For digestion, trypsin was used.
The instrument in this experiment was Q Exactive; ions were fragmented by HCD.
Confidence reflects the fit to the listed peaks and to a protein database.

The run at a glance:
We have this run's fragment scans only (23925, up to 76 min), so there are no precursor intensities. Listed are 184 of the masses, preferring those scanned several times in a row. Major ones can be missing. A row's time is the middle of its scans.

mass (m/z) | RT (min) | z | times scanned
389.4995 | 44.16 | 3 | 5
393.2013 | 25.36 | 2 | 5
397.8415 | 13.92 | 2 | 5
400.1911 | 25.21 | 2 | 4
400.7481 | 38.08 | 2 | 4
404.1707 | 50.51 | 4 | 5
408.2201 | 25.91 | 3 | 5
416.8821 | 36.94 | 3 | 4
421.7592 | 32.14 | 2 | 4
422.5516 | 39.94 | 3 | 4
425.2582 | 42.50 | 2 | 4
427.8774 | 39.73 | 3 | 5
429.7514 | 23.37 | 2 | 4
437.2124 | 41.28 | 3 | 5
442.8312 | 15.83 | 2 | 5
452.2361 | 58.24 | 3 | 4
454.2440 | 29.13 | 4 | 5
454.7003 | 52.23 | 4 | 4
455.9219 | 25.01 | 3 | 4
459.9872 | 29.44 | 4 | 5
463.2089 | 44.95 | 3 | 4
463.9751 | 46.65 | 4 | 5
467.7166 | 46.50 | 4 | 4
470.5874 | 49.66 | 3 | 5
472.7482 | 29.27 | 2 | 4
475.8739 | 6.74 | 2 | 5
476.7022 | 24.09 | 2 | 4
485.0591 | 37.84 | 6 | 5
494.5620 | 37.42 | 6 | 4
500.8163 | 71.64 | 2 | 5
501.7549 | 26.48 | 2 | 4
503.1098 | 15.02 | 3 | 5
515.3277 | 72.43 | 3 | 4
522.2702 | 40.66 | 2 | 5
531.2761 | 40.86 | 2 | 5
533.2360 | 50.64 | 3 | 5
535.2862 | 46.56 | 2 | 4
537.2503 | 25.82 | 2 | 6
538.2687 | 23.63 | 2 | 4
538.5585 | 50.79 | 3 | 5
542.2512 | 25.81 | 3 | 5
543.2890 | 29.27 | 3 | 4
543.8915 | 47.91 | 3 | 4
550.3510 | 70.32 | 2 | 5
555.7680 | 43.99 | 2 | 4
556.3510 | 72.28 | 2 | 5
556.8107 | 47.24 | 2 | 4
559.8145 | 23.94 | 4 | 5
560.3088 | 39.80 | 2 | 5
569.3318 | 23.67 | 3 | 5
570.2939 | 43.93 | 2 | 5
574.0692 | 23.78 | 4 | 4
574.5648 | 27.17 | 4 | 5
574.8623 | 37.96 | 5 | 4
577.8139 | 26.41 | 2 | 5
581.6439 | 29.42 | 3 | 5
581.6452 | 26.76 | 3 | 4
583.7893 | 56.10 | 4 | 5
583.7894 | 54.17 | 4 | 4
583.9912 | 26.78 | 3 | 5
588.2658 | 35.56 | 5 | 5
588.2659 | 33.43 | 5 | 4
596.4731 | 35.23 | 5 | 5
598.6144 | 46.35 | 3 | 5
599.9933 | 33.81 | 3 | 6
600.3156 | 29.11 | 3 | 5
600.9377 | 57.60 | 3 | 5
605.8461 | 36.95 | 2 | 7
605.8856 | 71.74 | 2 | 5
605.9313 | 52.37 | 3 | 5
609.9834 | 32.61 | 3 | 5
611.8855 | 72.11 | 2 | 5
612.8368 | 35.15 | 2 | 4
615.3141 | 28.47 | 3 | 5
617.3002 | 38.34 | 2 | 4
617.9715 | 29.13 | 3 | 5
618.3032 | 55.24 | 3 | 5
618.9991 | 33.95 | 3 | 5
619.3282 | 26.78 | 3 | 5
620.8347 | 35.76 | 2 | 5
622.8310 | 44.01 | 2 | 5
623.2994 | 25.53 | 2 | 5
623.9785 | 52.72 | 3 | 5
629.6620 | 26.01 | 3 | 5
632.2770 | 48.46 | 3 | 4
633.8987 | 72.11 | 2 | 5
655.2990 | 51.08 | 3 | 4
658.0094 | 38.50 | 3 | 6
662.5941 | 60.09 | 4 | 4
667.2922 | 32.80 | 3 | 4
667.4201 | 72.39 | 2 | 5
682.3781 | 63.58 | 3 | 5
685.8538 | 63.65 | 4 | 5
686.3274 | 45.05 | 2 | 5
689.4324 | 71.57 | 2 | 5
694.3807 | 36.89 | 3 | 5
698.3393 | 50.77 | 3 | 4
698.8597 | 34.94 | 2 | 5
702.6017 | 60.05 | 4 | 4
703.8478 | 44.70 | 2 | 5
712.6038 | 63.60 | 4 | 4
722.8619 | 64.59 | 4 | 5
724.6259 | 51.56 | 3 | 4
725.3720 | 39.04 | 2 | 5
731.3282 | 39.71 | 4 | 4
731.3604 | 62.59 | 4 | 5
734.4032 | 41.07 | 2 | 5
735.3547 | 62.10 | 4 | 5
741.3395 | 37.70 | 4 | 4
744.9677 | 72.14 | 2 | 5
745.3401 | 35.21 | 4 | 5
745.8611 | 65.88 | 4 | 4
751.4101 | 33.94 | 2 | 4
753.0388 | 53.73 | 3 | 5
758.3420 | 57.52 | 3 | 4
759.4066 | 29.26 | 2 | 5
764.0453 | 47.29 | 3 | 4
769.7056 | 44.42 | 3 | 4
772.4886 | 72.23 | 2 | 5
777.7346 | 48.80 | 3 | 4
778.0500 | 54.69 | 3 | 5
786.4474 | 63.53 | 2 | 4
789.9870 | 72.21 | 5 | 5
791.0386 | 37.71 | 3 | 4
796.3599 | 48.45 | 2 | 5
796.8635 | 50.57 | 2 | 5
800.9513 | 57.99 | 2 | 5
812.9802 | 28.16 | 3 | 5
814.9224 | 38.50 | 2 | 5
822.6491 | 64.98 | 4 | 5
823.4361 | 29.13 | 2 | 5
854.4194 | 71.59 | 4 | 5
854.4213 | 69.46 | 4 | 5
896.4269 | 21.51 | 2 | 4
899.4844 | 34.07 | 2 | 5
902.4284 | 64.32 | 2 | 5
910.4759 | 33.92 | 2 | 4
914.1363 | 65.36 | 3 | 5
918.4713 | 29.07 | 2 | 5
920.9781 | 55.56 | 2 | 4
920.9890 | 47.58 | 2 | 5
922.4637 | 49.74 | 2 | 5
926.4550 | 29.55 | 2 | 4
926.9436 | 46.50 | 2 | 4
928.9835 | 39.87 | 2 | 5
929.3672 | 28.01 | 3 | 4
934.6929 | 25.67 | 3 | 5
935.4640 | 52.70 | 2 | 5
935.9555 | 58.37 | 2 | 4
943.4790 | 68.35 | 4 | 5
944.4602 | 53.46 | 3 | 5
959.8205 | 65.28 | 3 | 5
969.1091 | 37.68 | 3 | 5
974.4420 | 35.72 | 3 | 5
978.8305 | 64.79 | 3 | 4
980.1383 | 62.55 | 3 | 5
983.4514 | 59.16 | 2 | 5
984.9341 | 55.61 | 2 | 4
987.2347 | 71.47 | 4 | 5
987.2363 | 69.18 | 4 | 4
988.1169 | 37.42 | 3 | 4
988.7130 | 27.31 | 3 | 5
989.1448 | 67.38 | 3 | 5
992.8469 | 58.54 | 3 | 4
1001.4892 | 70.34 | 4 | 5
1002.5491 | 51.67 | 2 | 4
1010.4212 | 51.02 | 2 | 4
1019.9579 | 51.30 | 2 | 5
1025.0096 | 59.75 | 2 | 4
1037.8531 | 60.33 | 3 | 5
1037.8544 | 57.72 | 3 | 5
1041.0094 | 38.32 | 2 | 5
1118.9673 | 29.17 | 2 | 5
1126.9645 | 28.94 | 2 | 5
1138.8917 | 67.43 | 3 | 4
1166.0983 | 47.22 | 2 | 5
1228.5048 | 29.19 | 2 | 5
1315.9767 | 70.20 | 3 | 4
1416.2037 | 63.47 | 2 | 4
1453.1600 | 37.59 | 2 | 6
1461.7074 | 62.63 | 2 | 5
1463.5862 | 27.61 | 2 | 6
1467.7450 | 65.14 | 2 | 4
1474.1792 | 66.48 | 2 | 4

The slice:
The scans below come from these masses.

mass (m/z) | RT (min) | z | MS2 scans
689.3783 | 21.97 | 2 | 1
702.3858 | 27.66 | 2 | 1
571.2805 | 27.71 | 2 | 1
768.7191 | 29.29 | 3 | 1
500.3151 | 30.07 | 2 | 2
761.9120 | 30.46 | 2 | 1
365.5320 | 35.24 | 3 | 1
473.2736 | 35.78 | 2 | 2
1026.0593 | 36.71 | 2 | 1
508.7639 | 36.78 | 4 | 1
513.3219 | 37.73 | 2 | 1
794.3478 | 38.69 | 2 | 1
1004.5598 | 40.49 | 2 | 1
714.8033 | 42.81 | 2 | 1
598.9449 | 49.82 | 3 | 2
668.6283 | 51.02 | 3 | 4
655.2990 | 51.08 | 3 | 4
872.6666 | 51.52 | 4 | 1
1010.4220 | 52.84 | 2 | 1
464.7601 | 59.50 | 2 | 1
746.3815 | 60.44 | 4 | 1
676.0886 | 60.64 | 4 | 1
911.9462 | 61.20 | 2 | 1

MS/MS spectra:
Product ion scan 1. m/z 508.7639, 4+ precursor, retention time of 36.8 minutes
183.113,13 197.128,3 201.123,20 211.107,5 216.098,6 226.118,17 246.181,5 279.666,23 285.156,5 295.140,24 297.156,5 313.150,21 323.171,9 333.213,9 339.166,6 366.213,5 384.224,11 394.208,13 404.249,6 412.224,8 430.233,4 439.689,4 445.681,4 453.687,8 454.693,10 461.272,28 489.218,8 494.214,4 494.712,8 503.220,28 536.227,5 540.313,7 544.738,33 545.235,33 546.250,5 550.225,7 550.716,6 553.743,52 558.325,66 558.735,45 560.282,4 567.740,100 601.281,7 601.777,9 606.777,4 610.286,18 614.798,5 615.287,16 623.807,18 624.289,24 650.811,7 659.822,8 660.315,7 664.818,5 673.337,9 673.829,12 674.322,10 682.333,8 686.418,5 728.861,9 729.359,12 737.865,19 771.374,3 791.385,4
Putative peptide: EVQLQQSGPELVKPGASVK with a calcium ion in place of two protons (+37.947 Da); the site is not settled
ID confidence: 40%
Other contenders: nothing close
Matched peaks:
216.10,internal GAS
226.12,internal PGA
246.18,y2
279.67,y6^2+
313.15,internal PGAS
333.21,y3
404.25,y4
461.27,y5
540.31,y6-H2O
558.33,y6
686.42,y7
728.86,b13-H2O^2+
729.36,b13-H2O^2+ iso1
737.87,b13^2+

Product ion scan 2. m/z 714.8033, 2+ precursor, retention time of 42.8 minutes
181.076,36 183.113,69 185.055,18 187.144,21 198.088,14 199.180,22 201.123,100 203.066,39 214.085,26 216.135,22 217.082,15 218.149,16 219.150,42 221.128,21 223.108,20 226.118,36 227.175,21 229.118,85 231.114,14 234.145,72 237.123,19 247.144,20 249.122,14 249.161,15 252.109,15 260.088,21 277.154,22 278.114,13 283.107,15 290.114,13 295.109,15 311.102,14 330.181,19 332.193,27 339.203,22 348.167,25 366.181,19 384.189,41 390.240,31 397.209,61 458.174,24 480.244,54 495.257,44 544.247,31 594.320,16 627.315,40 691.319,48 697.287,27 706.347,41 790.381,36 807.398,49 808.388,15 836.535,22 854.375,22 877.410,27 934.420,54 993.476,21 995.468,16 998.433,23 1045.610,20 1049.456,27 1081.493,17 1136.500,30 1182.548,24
Putative peptide: LDSDGSYFM(ox)YSK
ID confidence: 99%
Other contenders: nothing close
Matched peaks:
201.12,a2
216.14,y2-H2O
229.12,b2
234.15,y2
260.09,internal SDG
397.21,y3
458.17,internal YFM(ox)
480.24,y4-CH4SO
544.25,y4
627.32,y5-CH4SO
691.32,y5
790.38,y6-CH4SO
854.38,y6
877.41,y7-CH4SO
998.43,y8
1049.46,y9-CH4SO

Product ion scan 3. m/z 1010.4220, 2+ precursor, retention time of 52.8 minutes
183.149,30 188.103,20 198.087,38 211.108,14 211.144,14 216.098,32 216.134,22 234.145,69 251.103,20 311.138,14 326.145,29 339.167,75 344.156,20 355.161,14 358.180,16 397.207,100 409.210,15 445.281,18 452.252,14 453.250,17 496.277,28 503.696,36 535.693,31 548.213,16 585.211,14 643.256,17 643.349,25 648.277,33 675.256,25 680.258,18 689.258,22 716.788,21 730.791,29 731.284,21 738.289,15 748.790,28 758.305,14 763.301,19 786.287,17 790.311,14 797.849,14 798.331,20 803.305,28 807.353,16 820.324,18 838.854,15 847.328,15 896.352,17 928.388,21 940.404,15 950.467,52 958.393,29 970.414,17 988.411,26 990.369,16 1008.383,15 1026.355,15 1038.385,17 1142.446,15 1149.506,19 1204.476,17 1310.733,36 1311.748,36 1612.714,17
Putative peptide: NTQPIM(ox)DTDGSYFVYSK, carrying a calcium ion in place of two protons (+37.947 Da) at an undetermined site
ID confidence: 90%
Other contenders: nothing close
Matched peaks:
188.10,a2
198.09,b2-H2O
216.10,b2
216.13,y2-H2O
234.15,y2
326.15,b3-H2O
344.16,b3
358.18,internal PIM(ox)
397.21,y3
496.28,y4
643.35,y5
790.31,y13^2+
798.33,b7-H2O
838.85,y14^2+
950.47,y8
1204.48,y10

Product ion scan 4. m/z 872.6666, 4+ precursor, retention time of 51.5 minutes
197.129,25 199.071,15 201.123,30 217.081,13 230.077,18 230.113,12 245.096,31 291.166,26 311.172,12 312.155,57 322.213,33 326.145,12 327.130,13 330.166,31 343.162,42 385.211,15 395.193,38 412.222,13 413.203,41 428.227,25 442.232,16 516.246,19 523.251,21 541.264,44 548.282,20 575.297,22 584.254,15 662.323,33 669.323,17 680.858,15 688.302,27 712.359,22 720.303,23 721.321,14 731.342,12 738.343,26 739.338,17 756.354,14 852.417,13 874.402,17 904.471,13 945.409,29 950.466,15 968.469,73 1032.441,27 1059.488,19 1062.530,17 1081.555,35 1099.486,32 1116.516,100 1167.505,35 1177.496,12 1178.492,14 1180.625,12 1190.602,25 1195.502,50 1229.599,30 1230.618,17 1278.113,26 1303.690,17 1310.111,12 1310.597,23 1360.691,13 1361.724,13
Putative peptide: (+26)-LGDTQQSIPGNEERFDSYPM(ox)VLGAQHFHSGK
ID confidence: 30%
Other contenders: (+26)-LGDTQQSIP(ox)GNEERFDSYPMVLGAQHFHSGK (10%)
Localization is not certain.
Matched peaks (first sequence):
197.13,b2
291.17,y3
312.16,b3
385.21,a4
395.19,b4-H2O
413.20,b4
428.23,y4
523.25,b5-H2O
541.26,b5
575.30,y5
669.32,b6
712.36,y6
738.34,b7-H2O
756.35,b7
852.42,b8-NH3
950.47,y9-H2O
968.47,y9
1059.49,y28^3+
1081.56,y10
1180.63,y11
1278.11,y23-CH4SO^2+
1310.11,y23^2+

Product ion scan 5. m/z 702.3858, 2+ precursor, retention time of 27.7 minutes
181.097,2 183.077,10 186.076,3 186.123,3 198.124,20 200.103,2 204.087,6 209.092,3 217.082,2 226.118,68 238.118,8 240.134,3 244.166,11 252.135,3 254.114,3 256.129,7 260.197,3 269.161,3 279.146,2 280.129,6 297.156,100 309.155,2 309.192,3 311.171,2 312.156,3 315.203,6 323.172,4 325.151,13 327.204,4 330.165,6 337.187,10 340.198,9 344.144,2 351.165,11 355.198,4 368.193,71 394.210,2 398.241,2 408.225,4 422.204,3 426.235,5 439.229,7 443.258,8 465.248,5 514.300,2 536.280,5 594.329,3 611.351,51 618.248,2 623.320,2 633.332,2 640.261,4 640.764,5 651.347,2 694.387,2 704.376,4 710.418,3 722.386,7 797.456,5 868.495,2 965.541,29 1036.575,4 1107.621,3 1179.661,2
Putative peptide: (+26)-AQAAAPASVPAQAPK
ID confidence: 90%
Other contenders: nothing close
Matched peaks:
198.12,a2
200.10,internal QA
209.09,b2-NH3
226.12,b2
238.12,internal PAS-H2O
240.13,internal AAP
244.17,y2
256.13,internal PAS
269.16,a3
279.15,b3-H2O
280.13,b3-NH3
297.16,b3
311.17,internal AAAP
315.20,y3
340.20,a4
351.17,b4-NH3
355.20,internal PASV
368.19,b4
422.20,b5-NH3
426.24,y4-NH3
439.23,b5
443.26,y4
465.25,internal PAQAP
514.30,y5
536.28,b6
594.33,y6-NH3
611.35,y6
710.42,y7
797.46,y8
868.50,y9
965.54,y10
1036.58,y11
1107.62,y12

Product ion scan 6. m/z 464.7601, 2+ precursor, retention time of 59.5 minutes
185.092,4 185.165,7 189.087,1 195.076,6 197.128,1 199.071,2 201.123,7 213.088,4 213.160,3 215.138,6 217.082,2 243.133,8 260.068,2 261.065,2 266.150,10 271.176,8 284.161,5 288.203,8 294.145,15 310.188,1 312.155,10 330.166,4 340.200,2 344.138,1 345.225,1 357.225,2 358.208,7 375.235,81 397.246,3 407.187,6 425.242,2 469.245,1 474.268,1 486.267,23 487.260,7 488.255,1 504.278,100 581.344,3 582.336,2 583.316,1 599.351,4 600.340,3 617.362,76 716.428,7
Putative peptide: (pyro)-QTVLESIR
ID confidence: 99%
Other contenders: nothing close
Matched peaks:
185.09,a2
185.17,internal VL-CO
189.09,internal ES-CO
195.08,b2-H2O
199.07,internal ES-H2O
201.12,internal TV
213.09,b2
213.16,internal VL
215.14,internal LE-CO
217.08,internal ES
243.13,internal LE
271.18,y2-NH3
284.16,a3
288.20,y2
294.15,b3-H2O
312.16,b3
330.17,internal LES
357.23,y3-H2O
358.21,y3-NH3
375.24,y3
397.25,a4
425.24,b4
486.27,y4-H2O
504.28,y4
599.35,y5-H2O
600.34,y5-NH3
617.36,y5
716.43,y6

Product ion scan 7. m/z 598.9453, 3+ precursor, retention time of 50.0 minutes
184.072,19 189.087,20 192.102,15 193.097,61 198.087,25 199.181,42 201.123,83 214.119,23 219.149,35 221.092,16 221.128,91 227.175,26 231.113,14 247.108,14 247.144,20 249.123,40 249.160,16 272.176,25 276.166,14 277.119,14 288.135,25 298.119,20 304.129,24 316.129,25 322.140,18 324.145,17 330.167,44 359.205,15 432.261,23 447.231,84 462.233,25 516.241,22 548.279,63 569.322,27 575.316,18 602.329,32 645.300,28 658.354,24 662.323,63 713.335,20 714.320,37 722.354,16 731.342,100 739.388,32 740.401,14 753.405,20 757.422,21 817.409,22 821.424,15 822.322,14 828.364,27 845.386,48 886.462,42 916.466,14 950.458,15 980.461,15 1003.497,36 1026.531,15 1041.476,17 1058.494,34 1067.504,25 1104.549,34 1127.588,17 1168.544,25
Putative peptide: ASGYTFTSYTM(ox)HWVK
ID confidence: 90%
Other contenders: nothing close
Matched peaks:
198.09,b3-H2O
432.26,y3
569.32,y4
753.41,y6-CH4SO
817.41,y6
916.47,y7-CH4SO
980.46,y7
1003.50,y8-CH4SO
1067.50,y8
1104.55,y9-CH4SO
1168.54,y9
Looks chimeric with: LLIYYTSSLHSGVPSR/3 at m/z 598.32, with b2 227.18, y3 359.21, y6 602.33, y7 739.39, y10 1026.53, y11 1127.59

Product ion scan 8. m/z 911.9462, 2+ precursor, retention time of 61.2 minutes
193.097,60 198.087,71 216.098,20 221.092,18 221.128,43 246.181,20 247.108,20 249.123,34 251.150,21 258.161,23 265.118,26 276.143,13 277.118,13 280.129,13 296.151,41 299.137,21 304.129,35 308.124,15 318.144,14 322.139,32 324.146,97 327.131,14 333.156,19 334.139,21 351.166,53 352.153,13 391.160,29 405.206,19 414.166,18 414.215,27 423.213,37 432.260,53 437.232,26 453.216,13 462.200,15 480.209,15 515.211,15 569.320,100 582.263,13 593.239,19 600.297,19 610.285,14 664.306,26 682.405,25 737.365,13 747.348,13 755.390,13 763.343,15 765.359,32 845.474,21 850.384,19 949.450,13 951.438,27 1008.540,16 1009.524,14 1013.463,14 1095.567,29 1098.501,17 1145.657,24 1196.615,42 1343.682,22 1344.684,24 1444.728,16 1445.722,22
Putative peptide: ASGYTFTSYYIHWVK
ID confidence: 99%
Other contenders: nothing close
Matched peaks:
198.09,b3-H2O
216.10,b3
246.18,y2
304.13,internal GYT-H2O
308.12,internal SGY
322.14,internal GYT
334.14,internal TSY-H2O
352.15,internal TSY
414.17,internal SYY
414.22,internal YIH
423.21,internal HWV
432.26,y3
437.23,internal IHW
462.20,b5-H2O
480.21,b5
515.21,internal TSYY
569.32,y4
600.30,internal YIHW
682.41,y5
845.47,y6
1008.54,y7
1095.57,y8
1196.62,y9
1343.68,y10
1344.68,y10 iso1
1444.73,y11
1445.72,y11 iso1

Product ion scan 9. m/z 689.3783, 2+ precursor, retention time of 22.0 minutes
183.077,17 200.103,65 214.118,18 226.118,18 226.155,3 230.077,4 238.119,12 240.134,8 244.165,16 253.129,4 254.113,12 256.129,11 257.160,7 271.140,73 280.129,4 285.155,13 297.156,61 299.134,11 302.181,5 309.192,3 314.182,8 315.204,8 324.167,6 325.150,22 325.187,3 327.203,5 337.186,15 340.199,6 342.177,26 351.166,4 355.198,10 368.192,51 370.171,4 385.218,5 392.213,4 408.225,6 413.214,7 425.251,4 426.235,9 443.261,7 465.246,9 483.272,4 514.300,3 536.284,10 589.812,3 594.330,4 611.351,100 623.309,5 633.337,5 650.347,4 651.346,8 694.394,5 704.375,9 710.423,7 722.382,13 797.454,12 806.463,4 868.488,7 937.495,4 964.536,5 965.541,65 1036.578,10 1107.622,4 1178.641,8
Relative to scan 5, this peptide measures about 26.02 Da lighter. Shared peaks include scan 5's y5, y6, y7, y8, y9, y10, y11 and y12. Moved by the same mass: that scan's b2 to 200.10, b3 to 271.14, b4 to 342.18, b5 to 413.21.
Putative peptide: AQAAAPASVPAQAPK
ID confidence: 99%
Other contenders: nothing close
Matched peaks:
183.08,b2-NH3
200.10,b2
214.12,internal AAA
226.16,y2-H2O
238.12,internal PAS-H2O
240.13,internal AAP
244.17,y2
253.13,b3-H2O
254.11,b3-NH3
256.13,internal PAS
271.14,b3
297.16,internal PAQ
314.18,a4
315.20,y3
324.17,b4-H2O
325.15,b4-NH3
342.18,b4
355.20,internal PASV
368.19,internal PAQA
385.22,a5
413.21,b5
425.25,y4-H2O
426.24,y4-NH3
443.26,y4
465.25,internal PAQAP
483.27,y10^2+
514.30,y5
594.33,y6-NH3
611.35,y6
710.42,y7
797.45,y8
868.49,y9
965.54,y10
1036.58,y11
1107.62,y12

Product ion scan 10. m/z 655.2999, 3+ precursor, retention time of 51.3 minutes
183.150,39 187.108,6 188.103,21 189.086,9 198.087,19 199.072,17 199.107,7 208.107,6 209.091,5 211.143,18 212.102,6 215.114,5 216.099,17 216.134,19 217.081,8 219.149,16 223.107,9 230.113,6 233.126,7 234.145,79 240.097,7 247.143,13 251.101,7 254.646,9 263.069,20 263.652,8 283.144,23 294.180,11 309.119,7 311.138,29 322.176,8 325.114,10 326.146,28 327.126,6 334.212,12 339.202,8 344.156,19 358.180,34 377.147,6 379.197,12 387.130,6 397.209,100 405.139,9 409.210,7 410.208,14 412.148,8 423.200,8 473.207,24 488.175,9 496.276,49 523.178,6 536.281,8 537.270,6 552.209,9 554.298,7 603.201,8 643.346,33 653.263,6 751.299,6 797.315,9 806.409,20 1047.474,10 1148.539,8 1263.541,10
Compared with scan 3, this peptide measures about 55.95 Da lighter. Shared peaks include that scan's b2, b3, y2, y3, y4 and y5.
Putative peptide: NTQPIM(ox)DTD(-h2o)GSYFVYSK
ID confidence: 55%
Other contenders: NTQPIM(ox)DTDGS(-h2o)YFVYSK (15%); NTQPIM(ox)D(-h2o)TDGSYFVYSK (10%); NTQPIM(ox)DT(-h2o)DGSYFVYSK (10%)
Localization is not certain.
Matched peaks (first sequence):
183.15,internal PI-CO
188.10,a2
189.09,internal DT-CO
198.09,b2-H2O
199.07,b2-NH3
199.11,y3^2+
211.14,internal PI
212.10,internal TQ-H2O
216.10,b2
216.13,y2-H2O
217.08,internal DT
219.15,internal FV-CO
223.11,internal SY-CO
230.11,internal TQ
234.15,y2
247.14,internal FV
251.10,internal SY
263.07,internal M(ox)D
283.14,internal YF-CO
311.14,internal YF
322.18,y5^2+
326.15,b3-H2O
327.13,b3-NH3
339.20,internal QPI
344.16,b3
358.18,internal PIM(ox)
379.20,y3-H2O
397.21,y3
405.14,internal D(-h2o)GSY
410.21,internal YFV
423.20,b4-H2O
473.21,internal PIM(ox)D
496.28,y4
536.28,b5-H2O
537.27,b5-NH3
554.30,b5
643.35,y5
806.41,y6
1047.47,y9

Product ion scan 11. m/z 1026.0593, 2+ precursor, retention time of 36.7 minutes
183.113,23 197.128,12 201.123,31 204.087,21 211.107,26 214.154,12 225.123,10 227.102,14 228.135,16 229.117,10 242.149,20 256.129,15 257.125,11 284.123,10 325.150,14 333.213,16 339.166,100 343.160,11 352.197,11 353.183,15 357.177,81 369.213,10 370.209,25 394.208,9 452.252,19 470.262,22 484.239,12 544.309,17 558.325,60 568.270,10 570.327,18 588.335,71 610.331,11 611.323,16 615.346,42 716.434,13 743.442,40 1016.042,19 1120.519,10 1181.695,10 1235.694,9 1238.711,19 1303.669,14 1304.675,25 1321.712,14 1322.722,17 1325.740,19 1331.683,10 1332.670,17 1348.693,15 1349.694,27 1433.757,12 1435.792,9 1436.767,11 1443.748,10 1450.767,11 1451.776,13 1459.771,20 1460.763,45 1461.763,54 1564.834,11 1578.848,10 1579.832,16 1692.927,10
Putative peptide: EVQLQQSGPELVK(cam)PGASVK
ID confidence: 75%
Other contenders: nothing close
Matched peaks:
201.12,a2
211.11,b2-H2O
229.12,b2
284.12,internal GPE
333.21,y3
339.17,b3-H2O
357.18,b3
370.21,internal QLQ
452.25,b4-H2O
470.26,b4
558.33,y6
743.44,y7
1181.70,y11
1238.71,y12
1325.74,y13
1435.79,y14-H2O
1436.77,y14-NH3
1564.83,y15-NH3

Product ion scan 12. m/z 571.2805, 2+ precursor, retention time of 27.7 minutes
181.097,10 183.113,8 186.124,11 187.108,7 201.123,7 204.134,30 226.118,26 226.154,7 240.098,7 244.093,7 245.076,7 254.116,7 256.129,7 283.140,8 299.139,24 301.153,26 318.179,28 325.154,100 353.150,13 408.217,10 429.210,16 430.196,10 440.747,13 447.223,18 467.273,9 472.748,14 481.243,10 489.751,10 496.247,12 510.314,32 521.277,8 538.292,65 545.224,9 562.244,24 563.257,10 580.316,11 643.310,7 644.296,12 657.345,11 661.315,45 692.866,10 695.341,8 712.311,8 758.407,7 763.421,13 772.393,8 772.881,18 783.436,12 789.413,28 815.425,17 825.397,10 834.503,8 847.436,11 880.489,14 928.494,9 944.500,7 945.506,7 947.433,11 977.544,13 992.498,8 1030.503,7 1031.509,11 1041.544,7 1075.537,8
Putative peptide: (+26)-YYKVDENGK
ID confidence: 85%
Other contenders: nothing close
Matched peaks:
186.12,y2-H2O
187.11,y2-NH3
204.13,y2
244.09,internal EN
245.08,internal DE
301.15,y3-NH3
318.18,y3
325.15,a2
353.15,b2
429.21,y4-H2O
430.20,y4-NH3
447.22,y4
481.24,b3
545.22,y5-NH3
562.24,y5
580.32,b4
643.31,y6-H2O
644.30,y6-NH3
661.32,y6
695.34,b5
772.39,y7-NH3
789.41,y7

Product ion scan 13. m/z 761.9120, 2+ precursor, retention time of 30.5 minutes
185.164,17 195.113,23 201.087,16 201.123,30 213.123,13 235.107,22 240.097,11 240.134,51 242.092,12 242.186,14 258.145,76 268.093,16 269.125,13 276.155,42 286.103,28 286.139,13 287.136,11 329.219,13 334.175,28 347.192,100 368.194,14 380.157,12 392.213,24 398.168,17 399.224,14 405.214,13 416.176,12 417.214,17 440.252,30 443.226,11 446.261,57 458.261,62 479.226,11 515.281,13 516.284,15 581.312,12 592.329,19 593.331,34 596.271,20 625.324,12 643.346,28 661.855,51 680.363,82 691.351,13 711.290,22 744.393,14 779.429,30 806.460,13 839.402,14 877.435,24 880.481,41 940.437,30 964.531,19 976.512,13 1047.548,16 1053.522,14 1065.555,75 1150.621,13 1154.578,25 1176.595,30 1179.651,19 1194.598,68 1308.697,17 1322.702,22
Putative peptide: SLKEGQTVSFVAEK
ID confidence: 99%
Other contenders: nothing close
Matched peaks:
201.09,internal AE
201.12,b2
235.11,internal SF
242.19,internal LK
258.15,y2-H2O
269.13,internal GQT-H2O
276.16,y2
287.14,internal GQT
329.22,b3
334.18,internal VSF
347.19,y3
405.21,internal SFVA
416.18,internal EGQT
440.25,b4-H2O
443.23,internal KEGQ
446.26,y4
458.26,b4
515.28,b5
593.33,y5
625.32,b6-H2O
643.35,b6
661.86,y12^2+
680.36,y6
744.39,b7
779.43,y7
880.48,y8
1047.55,y10-H2O
1065.56,y10
1176.60,y11-H2O
1194.60,y11
1322.70,y12

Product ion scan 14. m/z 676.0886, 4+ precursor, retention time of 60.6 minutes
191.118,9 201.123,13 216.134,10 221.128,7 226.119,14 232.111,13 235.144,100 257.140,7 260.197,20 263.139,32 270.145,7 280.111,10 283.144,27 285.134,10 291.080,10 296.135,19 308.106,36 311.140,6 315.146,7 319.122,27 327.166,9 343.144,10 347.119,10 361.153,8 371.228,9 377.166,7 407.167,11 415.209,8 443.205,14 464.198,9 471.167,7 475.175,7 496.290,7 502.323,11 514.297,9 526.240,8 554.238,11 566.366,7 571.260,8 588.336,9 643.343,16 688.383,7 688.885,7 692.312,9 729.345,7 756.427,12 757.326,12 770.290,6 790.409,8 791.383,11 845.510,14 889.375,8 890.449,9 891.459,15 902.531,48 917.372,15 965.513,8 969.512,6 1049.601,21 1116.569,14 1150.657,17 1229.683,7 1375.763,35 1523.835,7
Putative peptide: ATYYC(cam)LHYDNLHTFGGGTKLELK
ID confidence: 90%
Other contenders: nothing close
Matched peaks:
260.20,y2
371.23,y3-H2O
502.32,y4
845.51,y8
902.53,y9
1049.60,y10
1150.66,y11

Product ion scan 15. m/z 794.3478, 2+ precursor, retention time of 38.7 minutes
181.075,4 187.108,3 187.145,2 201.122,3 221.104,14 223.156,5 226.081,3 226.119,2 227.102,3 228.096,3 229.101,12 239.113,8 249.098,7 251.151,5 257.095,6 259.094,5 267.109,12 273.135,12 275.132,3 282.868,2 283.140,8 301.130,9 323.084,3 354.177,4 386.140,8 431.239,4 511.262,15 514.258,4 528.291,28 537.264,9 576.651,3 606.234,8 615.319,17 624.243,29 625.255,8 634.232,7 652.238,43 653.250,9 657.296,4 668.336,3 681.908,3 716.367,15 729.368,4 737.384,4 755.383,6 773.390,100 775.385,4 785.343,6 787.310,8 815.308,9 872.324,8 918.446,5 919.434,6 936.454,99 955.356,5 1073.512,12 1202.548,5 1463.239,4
Putative peptide: C(pyrocam)LEEHYGTSPGQAR
ID confidence: 75%
Other contenders: nothing close
Matched peaks:
229.10,a2
239.11,internal EH-CO
249.10,internal EH-H2O
257.10,b2
259.09,internal EE
267.11,internal EH
273.14,internal HY-CO
283.14,internal PGQ
301.13,internal HY
354.18,internal PGQA
386.14,b3
431.24,y4
511.26,y5-NH3
528.29,y5
537.26,y10^2+
615.32,y6
624.24,a5
634.23,b5-H2O
652.24,b5
657.30,y12-H2O^2+
716.37,y7
755.38,y8-H2O
773.39,y8
785.34,precursor-H2O^2+
787.31,a6
815.31,b6
872.32,b7
918.45,y9-H2O
919.43,y9-NH3
936.45,y9
955.36,b8-H2O
1073.51,y10
1202.55,y11

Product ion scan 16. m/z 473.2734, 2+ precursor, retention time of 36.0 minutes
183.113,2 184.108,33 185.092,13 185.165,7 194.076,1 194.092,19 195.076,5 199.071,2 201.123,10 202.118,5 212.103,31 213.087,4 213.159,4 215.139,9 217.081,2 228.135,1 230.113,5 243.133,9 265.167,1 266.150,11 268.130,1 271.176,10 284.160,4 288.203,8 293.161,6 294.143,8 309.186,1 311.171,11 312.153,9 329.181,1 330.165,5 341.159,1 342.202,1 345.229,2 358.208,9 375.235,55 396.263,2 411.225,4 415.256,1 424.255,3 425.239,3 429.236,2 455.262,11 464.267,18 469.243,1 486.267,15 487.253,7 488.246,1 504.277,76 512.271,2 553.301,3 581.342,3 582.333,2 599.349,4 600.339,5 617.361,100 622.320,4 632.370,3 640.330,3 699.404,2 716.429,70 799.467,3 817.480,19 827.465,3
Against scan 6, this peptide measures about 17.03 Da heavier. The peaks in common include scan 6's y2, y3, y4, y5 and y6. Shifted by that mass: scan 6's b2 to 230.11, b3 to 329.18.
Putative peptide: QTVLESIR
ID confidence: 99%
Other contenders: nothing close
Matched peaks:
183.11,internal TV-H2O
185.17,internal VL-CO
199.07,internal ES-H2O
201.12,internal TV
202.12,a2
212.10,b2-H2O
213.09,b2-NH3
213.16,internal VL
215.14,internal LE-CO
217.08,internal ES
230.11,b2
243.13,internal LE
271.18,y2-NH3
288.20,y2
309.19,y5^2+
311.17,b3-H2O
312.15,b3-NH3
329.18,b3
330.17,internal LES
342.20,internal VLE
358.21,y3-NH3
375.24,y3
424.26,b4-H2O
425.24,b4-NH3
429.24,internal VLES
464.27,precursor-H2O^2+
486.27,y4-H2O
487.25,y4-NH3
504.28,y4
553.30,b5-H2O
599.35,y5-H2O
600.34,y5-NH3
617.36,y5
640.33,b6-H2O
699.40,y6-NH3
716.43,y6
799.47,y7-H2O
817.48,y7

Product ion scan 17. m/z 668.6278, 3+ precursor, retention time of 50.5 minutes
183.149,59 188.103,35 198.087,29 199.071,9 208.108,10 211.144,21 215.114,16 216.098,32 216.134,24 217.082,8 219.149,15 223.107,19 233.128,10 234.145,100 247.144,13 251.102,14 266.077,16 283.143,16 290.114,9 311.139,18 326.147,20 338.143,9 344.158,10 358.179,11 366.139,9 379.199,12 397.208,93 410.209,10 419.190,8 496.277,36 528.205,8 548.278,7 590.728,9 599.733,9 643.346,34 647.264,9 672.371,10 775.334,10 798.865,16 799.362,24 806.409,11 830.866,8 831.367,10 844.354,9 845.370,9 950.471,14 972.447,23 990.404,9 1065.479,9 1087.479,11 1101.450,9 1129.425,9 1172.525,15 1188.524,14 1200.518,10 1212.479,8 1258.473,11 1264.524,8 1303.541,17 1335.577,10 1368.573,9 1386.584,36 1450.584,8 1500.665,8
Against scan 3, this peptide measures about 15.97 Da lighter. The peaks in common include that scan's b2, b3, y2, y3, y4, y5 and y8. Shifted by that mass, divided by the ion's charge: scan 3's y10 to 1188.52, y14^2+ to 830.87.
Putative peptide: NTQPIM(ox)DTDGSYFVYSK + a sodium ion in place of a proton (+21.982 Da) (site open)
ID confidence: 90%
Other contenders: nothing close
Matched peaks:
183.15,internal PI-CO
188.10,a2
198.09,b2-H2O
199.07,b2-NH3
211.14,internal PI
216.10,b2
216.13,y2-H2O
217.08,internal DT
219.15,internal FV-CO
223.11,internal SY-CO
234.15,y2
247.14,internal FV
251.10,internal SY
283.14,internal YF-CO
311.14,internal YF
326.15,b3-H2O
344.16,b3
358.18,internal PIM(ox)
379.20,y3-H2O
397.21,y3
410.21,internal YFV
496.28,y4
643.35,y5
798.87,y14-CH4SO^2+
799.36,y14-CH4SO^2+ iso1
806.41,y6
830.87,y14^2+
831.37,y14^2+ iso1
950.47,y8
1087.48,y9
1188.52,y10
1303.54,y11
1386.58,y12-CH4SO
1450.58,y12

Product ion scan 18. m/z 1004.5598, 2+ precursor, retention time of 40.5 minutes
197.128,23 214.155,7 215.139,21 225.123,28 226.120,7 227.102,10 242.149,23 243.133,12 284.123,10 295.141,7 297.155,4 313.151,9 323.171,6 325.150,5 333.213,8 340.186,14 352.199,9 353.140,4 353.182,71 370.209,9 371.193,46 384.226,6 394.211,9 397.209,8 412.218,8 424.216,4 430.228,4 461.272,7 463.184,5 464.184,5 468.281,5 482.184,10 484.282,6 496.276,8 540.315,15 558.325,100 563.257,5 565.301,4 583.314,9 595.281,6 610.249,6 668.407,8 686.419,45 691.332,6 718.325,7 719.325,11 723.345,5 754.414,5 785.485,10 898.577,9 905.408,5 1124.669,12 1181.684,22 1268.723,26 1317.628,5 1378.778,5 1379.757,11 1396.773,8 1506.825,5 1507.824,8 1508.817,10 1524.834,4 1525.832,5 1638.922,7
Putative peptide: E(me)VQLQQSGPELVKPGASVK
ID confidence: 90%
Other contenders: nothing close
Matched peaks:
214.16,internal QL-CO
215.14,a2
225.12,b2-H2O
226.12,internal PGA
227.10,internal PE
242.15,internal QL
243.13,b2
284.12,internal GPE
313.15,internal PGAS
333.21,y3
340.19,internal PEL
353.18,b3-H2O
370.21,internal QLQ
371.19,b3
397.21,internal GPEL
412.22,internal PGASV
461.27,y5
484.28,b4
540.32,y6-H2O
558.33,y6
668.41,y7-H2O
686.42,y7
754.41,y15-NH3^2+
785.49,y8
898.58,y9
1124.67,y11
1181.68,y12
1268.72,y13
1378.78,y14-H2O
1379.76,y14-NH3
1396.77,y14
1506.83,y15-H2O
1507.82,y15-NH3
1508.82,y15-NH3 iso1
1524.83,y15
1525.83,y15 iso1

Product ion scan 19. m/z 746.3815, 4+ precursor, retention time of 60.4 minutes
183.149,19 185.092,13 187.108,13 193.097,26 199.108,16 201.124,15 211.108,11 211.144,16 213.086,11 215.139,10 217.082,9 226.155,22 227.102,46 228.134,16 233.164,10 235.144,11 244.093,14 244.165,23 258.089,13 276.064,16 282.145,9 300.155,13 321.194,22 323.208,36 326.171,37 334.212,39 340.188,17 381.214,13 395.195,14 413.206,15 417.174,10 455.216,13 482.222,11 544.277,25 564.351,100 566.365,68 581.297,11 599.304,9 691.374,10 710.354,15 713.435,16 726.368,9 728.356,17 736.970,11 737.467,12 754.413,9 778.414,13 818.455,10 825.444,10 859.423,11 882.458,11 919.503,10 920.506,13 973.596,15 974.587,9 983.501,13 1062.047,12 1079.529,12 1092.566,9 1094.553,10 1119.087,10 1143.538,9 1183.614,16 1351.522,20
Putative peptide: VQDPLEIVGLRDTTVTTC(cam)TGVEM(ox)FRK picked at isotope +1
ID confidence: 30%
Other contenders: nothing close
Matched peaks:
211.11,b2-NH3
228.13,b2
726.37,y5
778.41,b7-NH3
818.46,y7-CH4SO
825.44,y6
882.46,y7
919.50,y8-CH4SO
920.51,y8-CH4SO iso1
983.50,y8
1143.54,y9

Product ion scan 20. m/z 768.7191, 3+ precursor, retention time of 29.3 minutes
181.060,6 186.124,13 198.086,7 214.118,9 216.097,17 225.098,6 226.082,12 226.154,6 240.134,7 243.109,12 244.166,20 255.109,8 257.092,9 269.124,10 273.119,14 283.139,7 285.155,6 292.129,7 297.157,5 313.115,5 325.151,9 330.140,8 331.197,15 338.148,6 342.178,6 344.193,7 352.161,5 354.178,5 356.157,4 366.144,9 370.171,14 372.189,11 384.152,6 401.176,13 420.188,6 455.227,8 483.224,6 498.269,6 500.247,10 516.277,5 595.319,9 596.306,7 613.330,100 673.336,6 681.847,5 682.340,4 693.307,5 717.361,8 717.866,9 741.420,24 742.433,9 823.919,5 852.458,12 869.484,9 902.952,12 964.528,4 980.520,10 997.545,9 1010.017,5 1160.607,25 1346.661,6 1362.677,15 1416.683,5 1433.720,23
Putative peptide: ASQNVGTNVAW(ox)YQQKPGQSPK
ID confidence: 90%
Other contenders: nothing close
Matched peaks:
186.12,internal NV-CO
198.09,internal SQ-H2O
214.12,internal NV
216.10,internal SQ
226.15,y2-H2O
243.11,internal QN
244.17,y2
255.11,internal GTN-H2O
269.12,b3-H2O
273.12,internal GTN
283.14,internal PGQ
285.16,internal NVA
292.13,internal YQ
330.14,internal SQN
331.20,y3
338.15,internal W(ox)Y-CO
342.18,internal QNV
366.14,internal W(ox)Y
370.17,internal PGQS
372.19,internal NVGT
384.15,b4-NH3
401.18,b4
420.19,internal YQQ
483.22,b5-NH3
498.27,y5-H2O
500.25,b5
516.28,y5
595.32,y6-H2O
596.31,y6-NH3
613.33,y6
673.34,y11-NH3^2+
681.85,y11^2+
717.36,y12^2+
717.87,y12^2+ iso1
741.42,y7
823.92,y14^2+
852.46,y8-NH3
869.48,y8
902.95,y16^2+
980.52,y9-NH3
997.55,y9
1160.61,y10
1362.68,y11
1416.68,y12-NH3
1433.72,y12

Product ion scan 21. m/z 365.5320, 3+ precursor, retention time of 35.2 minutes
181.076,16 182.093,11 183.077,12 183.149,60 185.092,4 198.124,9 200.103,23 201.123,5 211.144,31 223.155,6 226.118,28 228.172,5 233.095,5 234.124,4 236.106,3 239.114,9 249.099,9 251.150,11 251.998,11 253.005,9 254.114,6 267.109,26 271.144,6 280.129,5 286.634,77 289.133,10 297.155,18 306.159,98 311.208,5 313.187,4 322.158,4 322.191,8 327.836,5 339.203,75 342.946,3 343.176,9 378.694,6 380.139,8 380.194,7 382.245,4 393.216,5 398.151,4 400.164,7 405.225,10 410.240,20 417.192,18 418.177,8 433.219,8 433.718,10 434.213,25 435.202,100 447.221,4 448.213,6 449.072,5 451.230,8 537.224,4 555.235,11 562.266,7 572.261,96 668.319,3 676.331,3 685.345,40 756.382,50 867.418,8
Putative peptide: (+26)-LAQALHEMR
ID confidence: 90%
Other contenders: nothing close
Matched peaks:
183.15,a2
200.10,internal AQ
211.14,b2
223.16,internal LH-CO
239.11,internal HE-CO
249.10,internal HE-H2O
251.15,internal LH
267.11,internal HE
286.63,y4^2+
289.13,y2-NH3
306.16,y2
311.21,a3
313.19,internal QAL
339.20,b3
343.18,y5^2+
378.69,y6^2+
380.14,internal HEM-H2O
380.19,internal LHE
382.25,a4
393.22,b4-NH3
398.15,internal HEM
410.24,b4
417.19,y3-H2O
418.18,y3-NH3
433.72,y7-H2O^2+
434.21,y7-NH3^2+
435.20,y3
451.23,internal ALHE
555.24,y4-NH3
572.26,y4
668.32,y5-NH3
685.35,y5
756.38,y6
867.42,y7-NH3

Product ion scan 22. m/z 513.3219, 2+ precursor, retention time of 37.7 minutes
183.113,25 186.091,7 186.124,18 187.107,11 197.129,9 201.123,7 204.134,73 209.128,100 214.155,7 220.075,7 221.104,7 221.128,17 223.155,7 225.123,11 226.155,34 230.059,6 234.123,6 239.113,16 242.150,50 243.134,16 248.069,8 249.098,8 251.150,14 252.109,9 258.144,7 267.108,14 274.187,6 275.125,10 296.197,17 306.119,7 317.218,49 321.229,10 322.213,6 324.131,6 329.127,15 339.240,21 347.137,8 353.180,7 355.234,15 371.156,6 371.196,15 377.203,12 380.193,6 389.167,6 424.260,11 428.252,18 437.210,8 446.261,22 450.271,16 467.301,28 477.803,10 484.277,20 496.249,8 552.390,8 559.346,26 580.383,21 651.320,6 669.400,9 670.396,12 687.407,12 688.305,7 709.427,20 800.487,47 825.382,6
Putative peptide: (+26)-AKLQIELGK
ID confidence: 90%
Other contenders: nothing close
Matched peaks:
186.12,y2-H2O
187.11,y2-NH3
204.13,y2
209.13,b2-NH3
214.16,internal LQ-CO
225.12,internal IE-H2O
226.16,b2
242.15,internal LQ
243.13,internal IE
317.22,y3
321.23,b3-H2O
322.21,b3-NH3
339.24,b3
353.18,internal QIE-H2O
355.23,internal LQI
371.20,internal QIE
428.25,y4-H2O
446.26,y4
450.27,b4-NH3
467.30,b4
484.28,internal LQIE
552.39,a5
559.35,y5
580.38,b5
669.40,y6-H2O
687.41,y6
709.43,b6
800.49,y7

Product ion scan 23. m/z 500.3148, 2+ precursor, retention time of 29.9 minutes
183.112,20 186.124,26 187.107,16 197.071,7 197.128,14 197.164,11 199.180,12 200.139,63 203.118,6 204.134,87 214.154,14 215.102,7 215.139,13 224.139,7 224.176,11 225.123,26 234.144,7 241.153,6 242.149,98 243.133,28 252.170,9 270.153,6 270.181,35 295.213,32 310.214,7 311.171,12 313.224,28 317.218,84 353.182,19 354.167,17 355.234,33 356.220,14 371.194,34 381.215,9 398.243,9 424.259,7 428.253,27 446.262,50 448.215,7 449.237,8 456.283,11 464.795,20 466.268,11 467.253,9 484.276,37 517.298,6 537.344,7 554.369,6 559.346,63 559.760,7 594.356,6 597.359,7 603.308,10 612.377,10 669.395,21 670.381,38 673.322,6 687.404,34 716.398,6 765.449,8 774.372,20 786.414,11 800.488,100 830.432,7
Compared with scan 22, the neutral mass is about 26.01 Da lighter. The peaks in common include that scan's y2, y3, y4, y5, y6 and y7. Shifted by that mass: scan 22's b2 to 200.14, b3 to 313.22, b5 to 554.37.
Putative peptide: AKLQIELGK
ID confidence: 99%
Other contenders: nothing close
Matched peaks:
183.11,b2-NH3
186.12,y2-H2O
187.11,y2-NH3
200.14,b2
204.13,y2
214.15,internal LQ-CO
215.14,internal IE-CO
225.12,internal IE-H2O
242.15,internal LQ
243.13,internal IE
295.21,b3-H2O
313.22,b3
317.22,y3
353.18,internal QIE-H2O
355.23,internal LQI
356.22,internal IEL
371.19,internal QIE
424.26,b4-NH3
428.25,y4-H2O
446.26,y4
456.28,y8-NH3^2+
464.80,y8^2+
484.28,internal LQIE
537.34,b5-NH3
554.37,b5
559.35,y5
669.40,y6-H2O
670.38,y6-NH3
687.40,y6
800.49,y7

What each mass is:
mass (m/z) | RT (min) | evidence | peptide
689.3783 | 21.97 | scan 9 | AQAAAPASVPAQAPK
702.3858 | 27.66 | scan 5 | (+26)-AQAAAPASVPAQAPK
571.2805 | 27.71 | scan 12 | (+26)-YYKVDENGK
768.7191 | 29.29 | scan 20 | ASQNVGTNVAW(ox)YQQKPGQSPK
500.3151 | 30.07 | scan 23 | AKLQIELGK
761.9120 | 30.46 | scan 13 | SLKEGQTVSFVAEK
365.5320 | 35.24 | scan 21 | (+26)-LAQALHEMR
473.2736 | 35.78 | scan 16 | QTVLESIR
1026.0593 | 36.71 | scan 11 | EVQLQQSGPELVK(cam)PGASVK (uncertain)
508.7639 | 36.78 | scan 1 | EVQLQQSGPELVKPGASVK and a calcium ion in place of two protons (+37.947 Da), position not fixed by the fragments (only a guess)
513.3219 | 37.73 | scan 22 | (+26)-AKLQIELGK
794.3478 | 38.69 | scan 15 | C(pyrocam)LEEHYGTSPGQAR (uncertain)
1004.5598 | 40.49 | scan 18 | E(me)VQLQQSGPELVKPGASVK
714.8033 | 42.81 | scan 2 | LDSDGSYFM(ox)YSK
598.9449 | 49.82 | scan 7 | ASGYTFTSYTM(ox)HWVK
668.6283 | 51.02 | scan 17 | NTQPIM(ox)DTDGSYFVYSK with a sodium ion in place of a proton (+21.982 Da); the site is not settled
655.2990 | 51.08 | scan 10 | NTQPIM(ox)DTD(-h2o)GSYFVYSK (site uncertain)
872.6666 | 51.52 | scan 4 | (+26)-LGDTQQSIPGNEERFDSYPM(ox)VLGAQHFHSGK (only a guess)
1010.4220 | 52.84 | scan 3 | NTQPIM(ox)DTDGSYFVYSK with a calcium ion in place of two protons (+37.947 Da) (unlocalised)
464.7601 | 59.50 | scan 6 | (pyro)-QTVLESIR
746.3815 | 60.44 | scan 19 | VQDPLEIVGLRDTTVTTC(cam)TGVEM(ox)FRK picked at isotope +1 (only a guess)
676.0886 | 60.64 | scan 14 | ATYYC(cam)LHYDNLHTFGGGTKLELK
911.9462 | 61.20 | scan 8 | ASGYTFTSYYIHWVK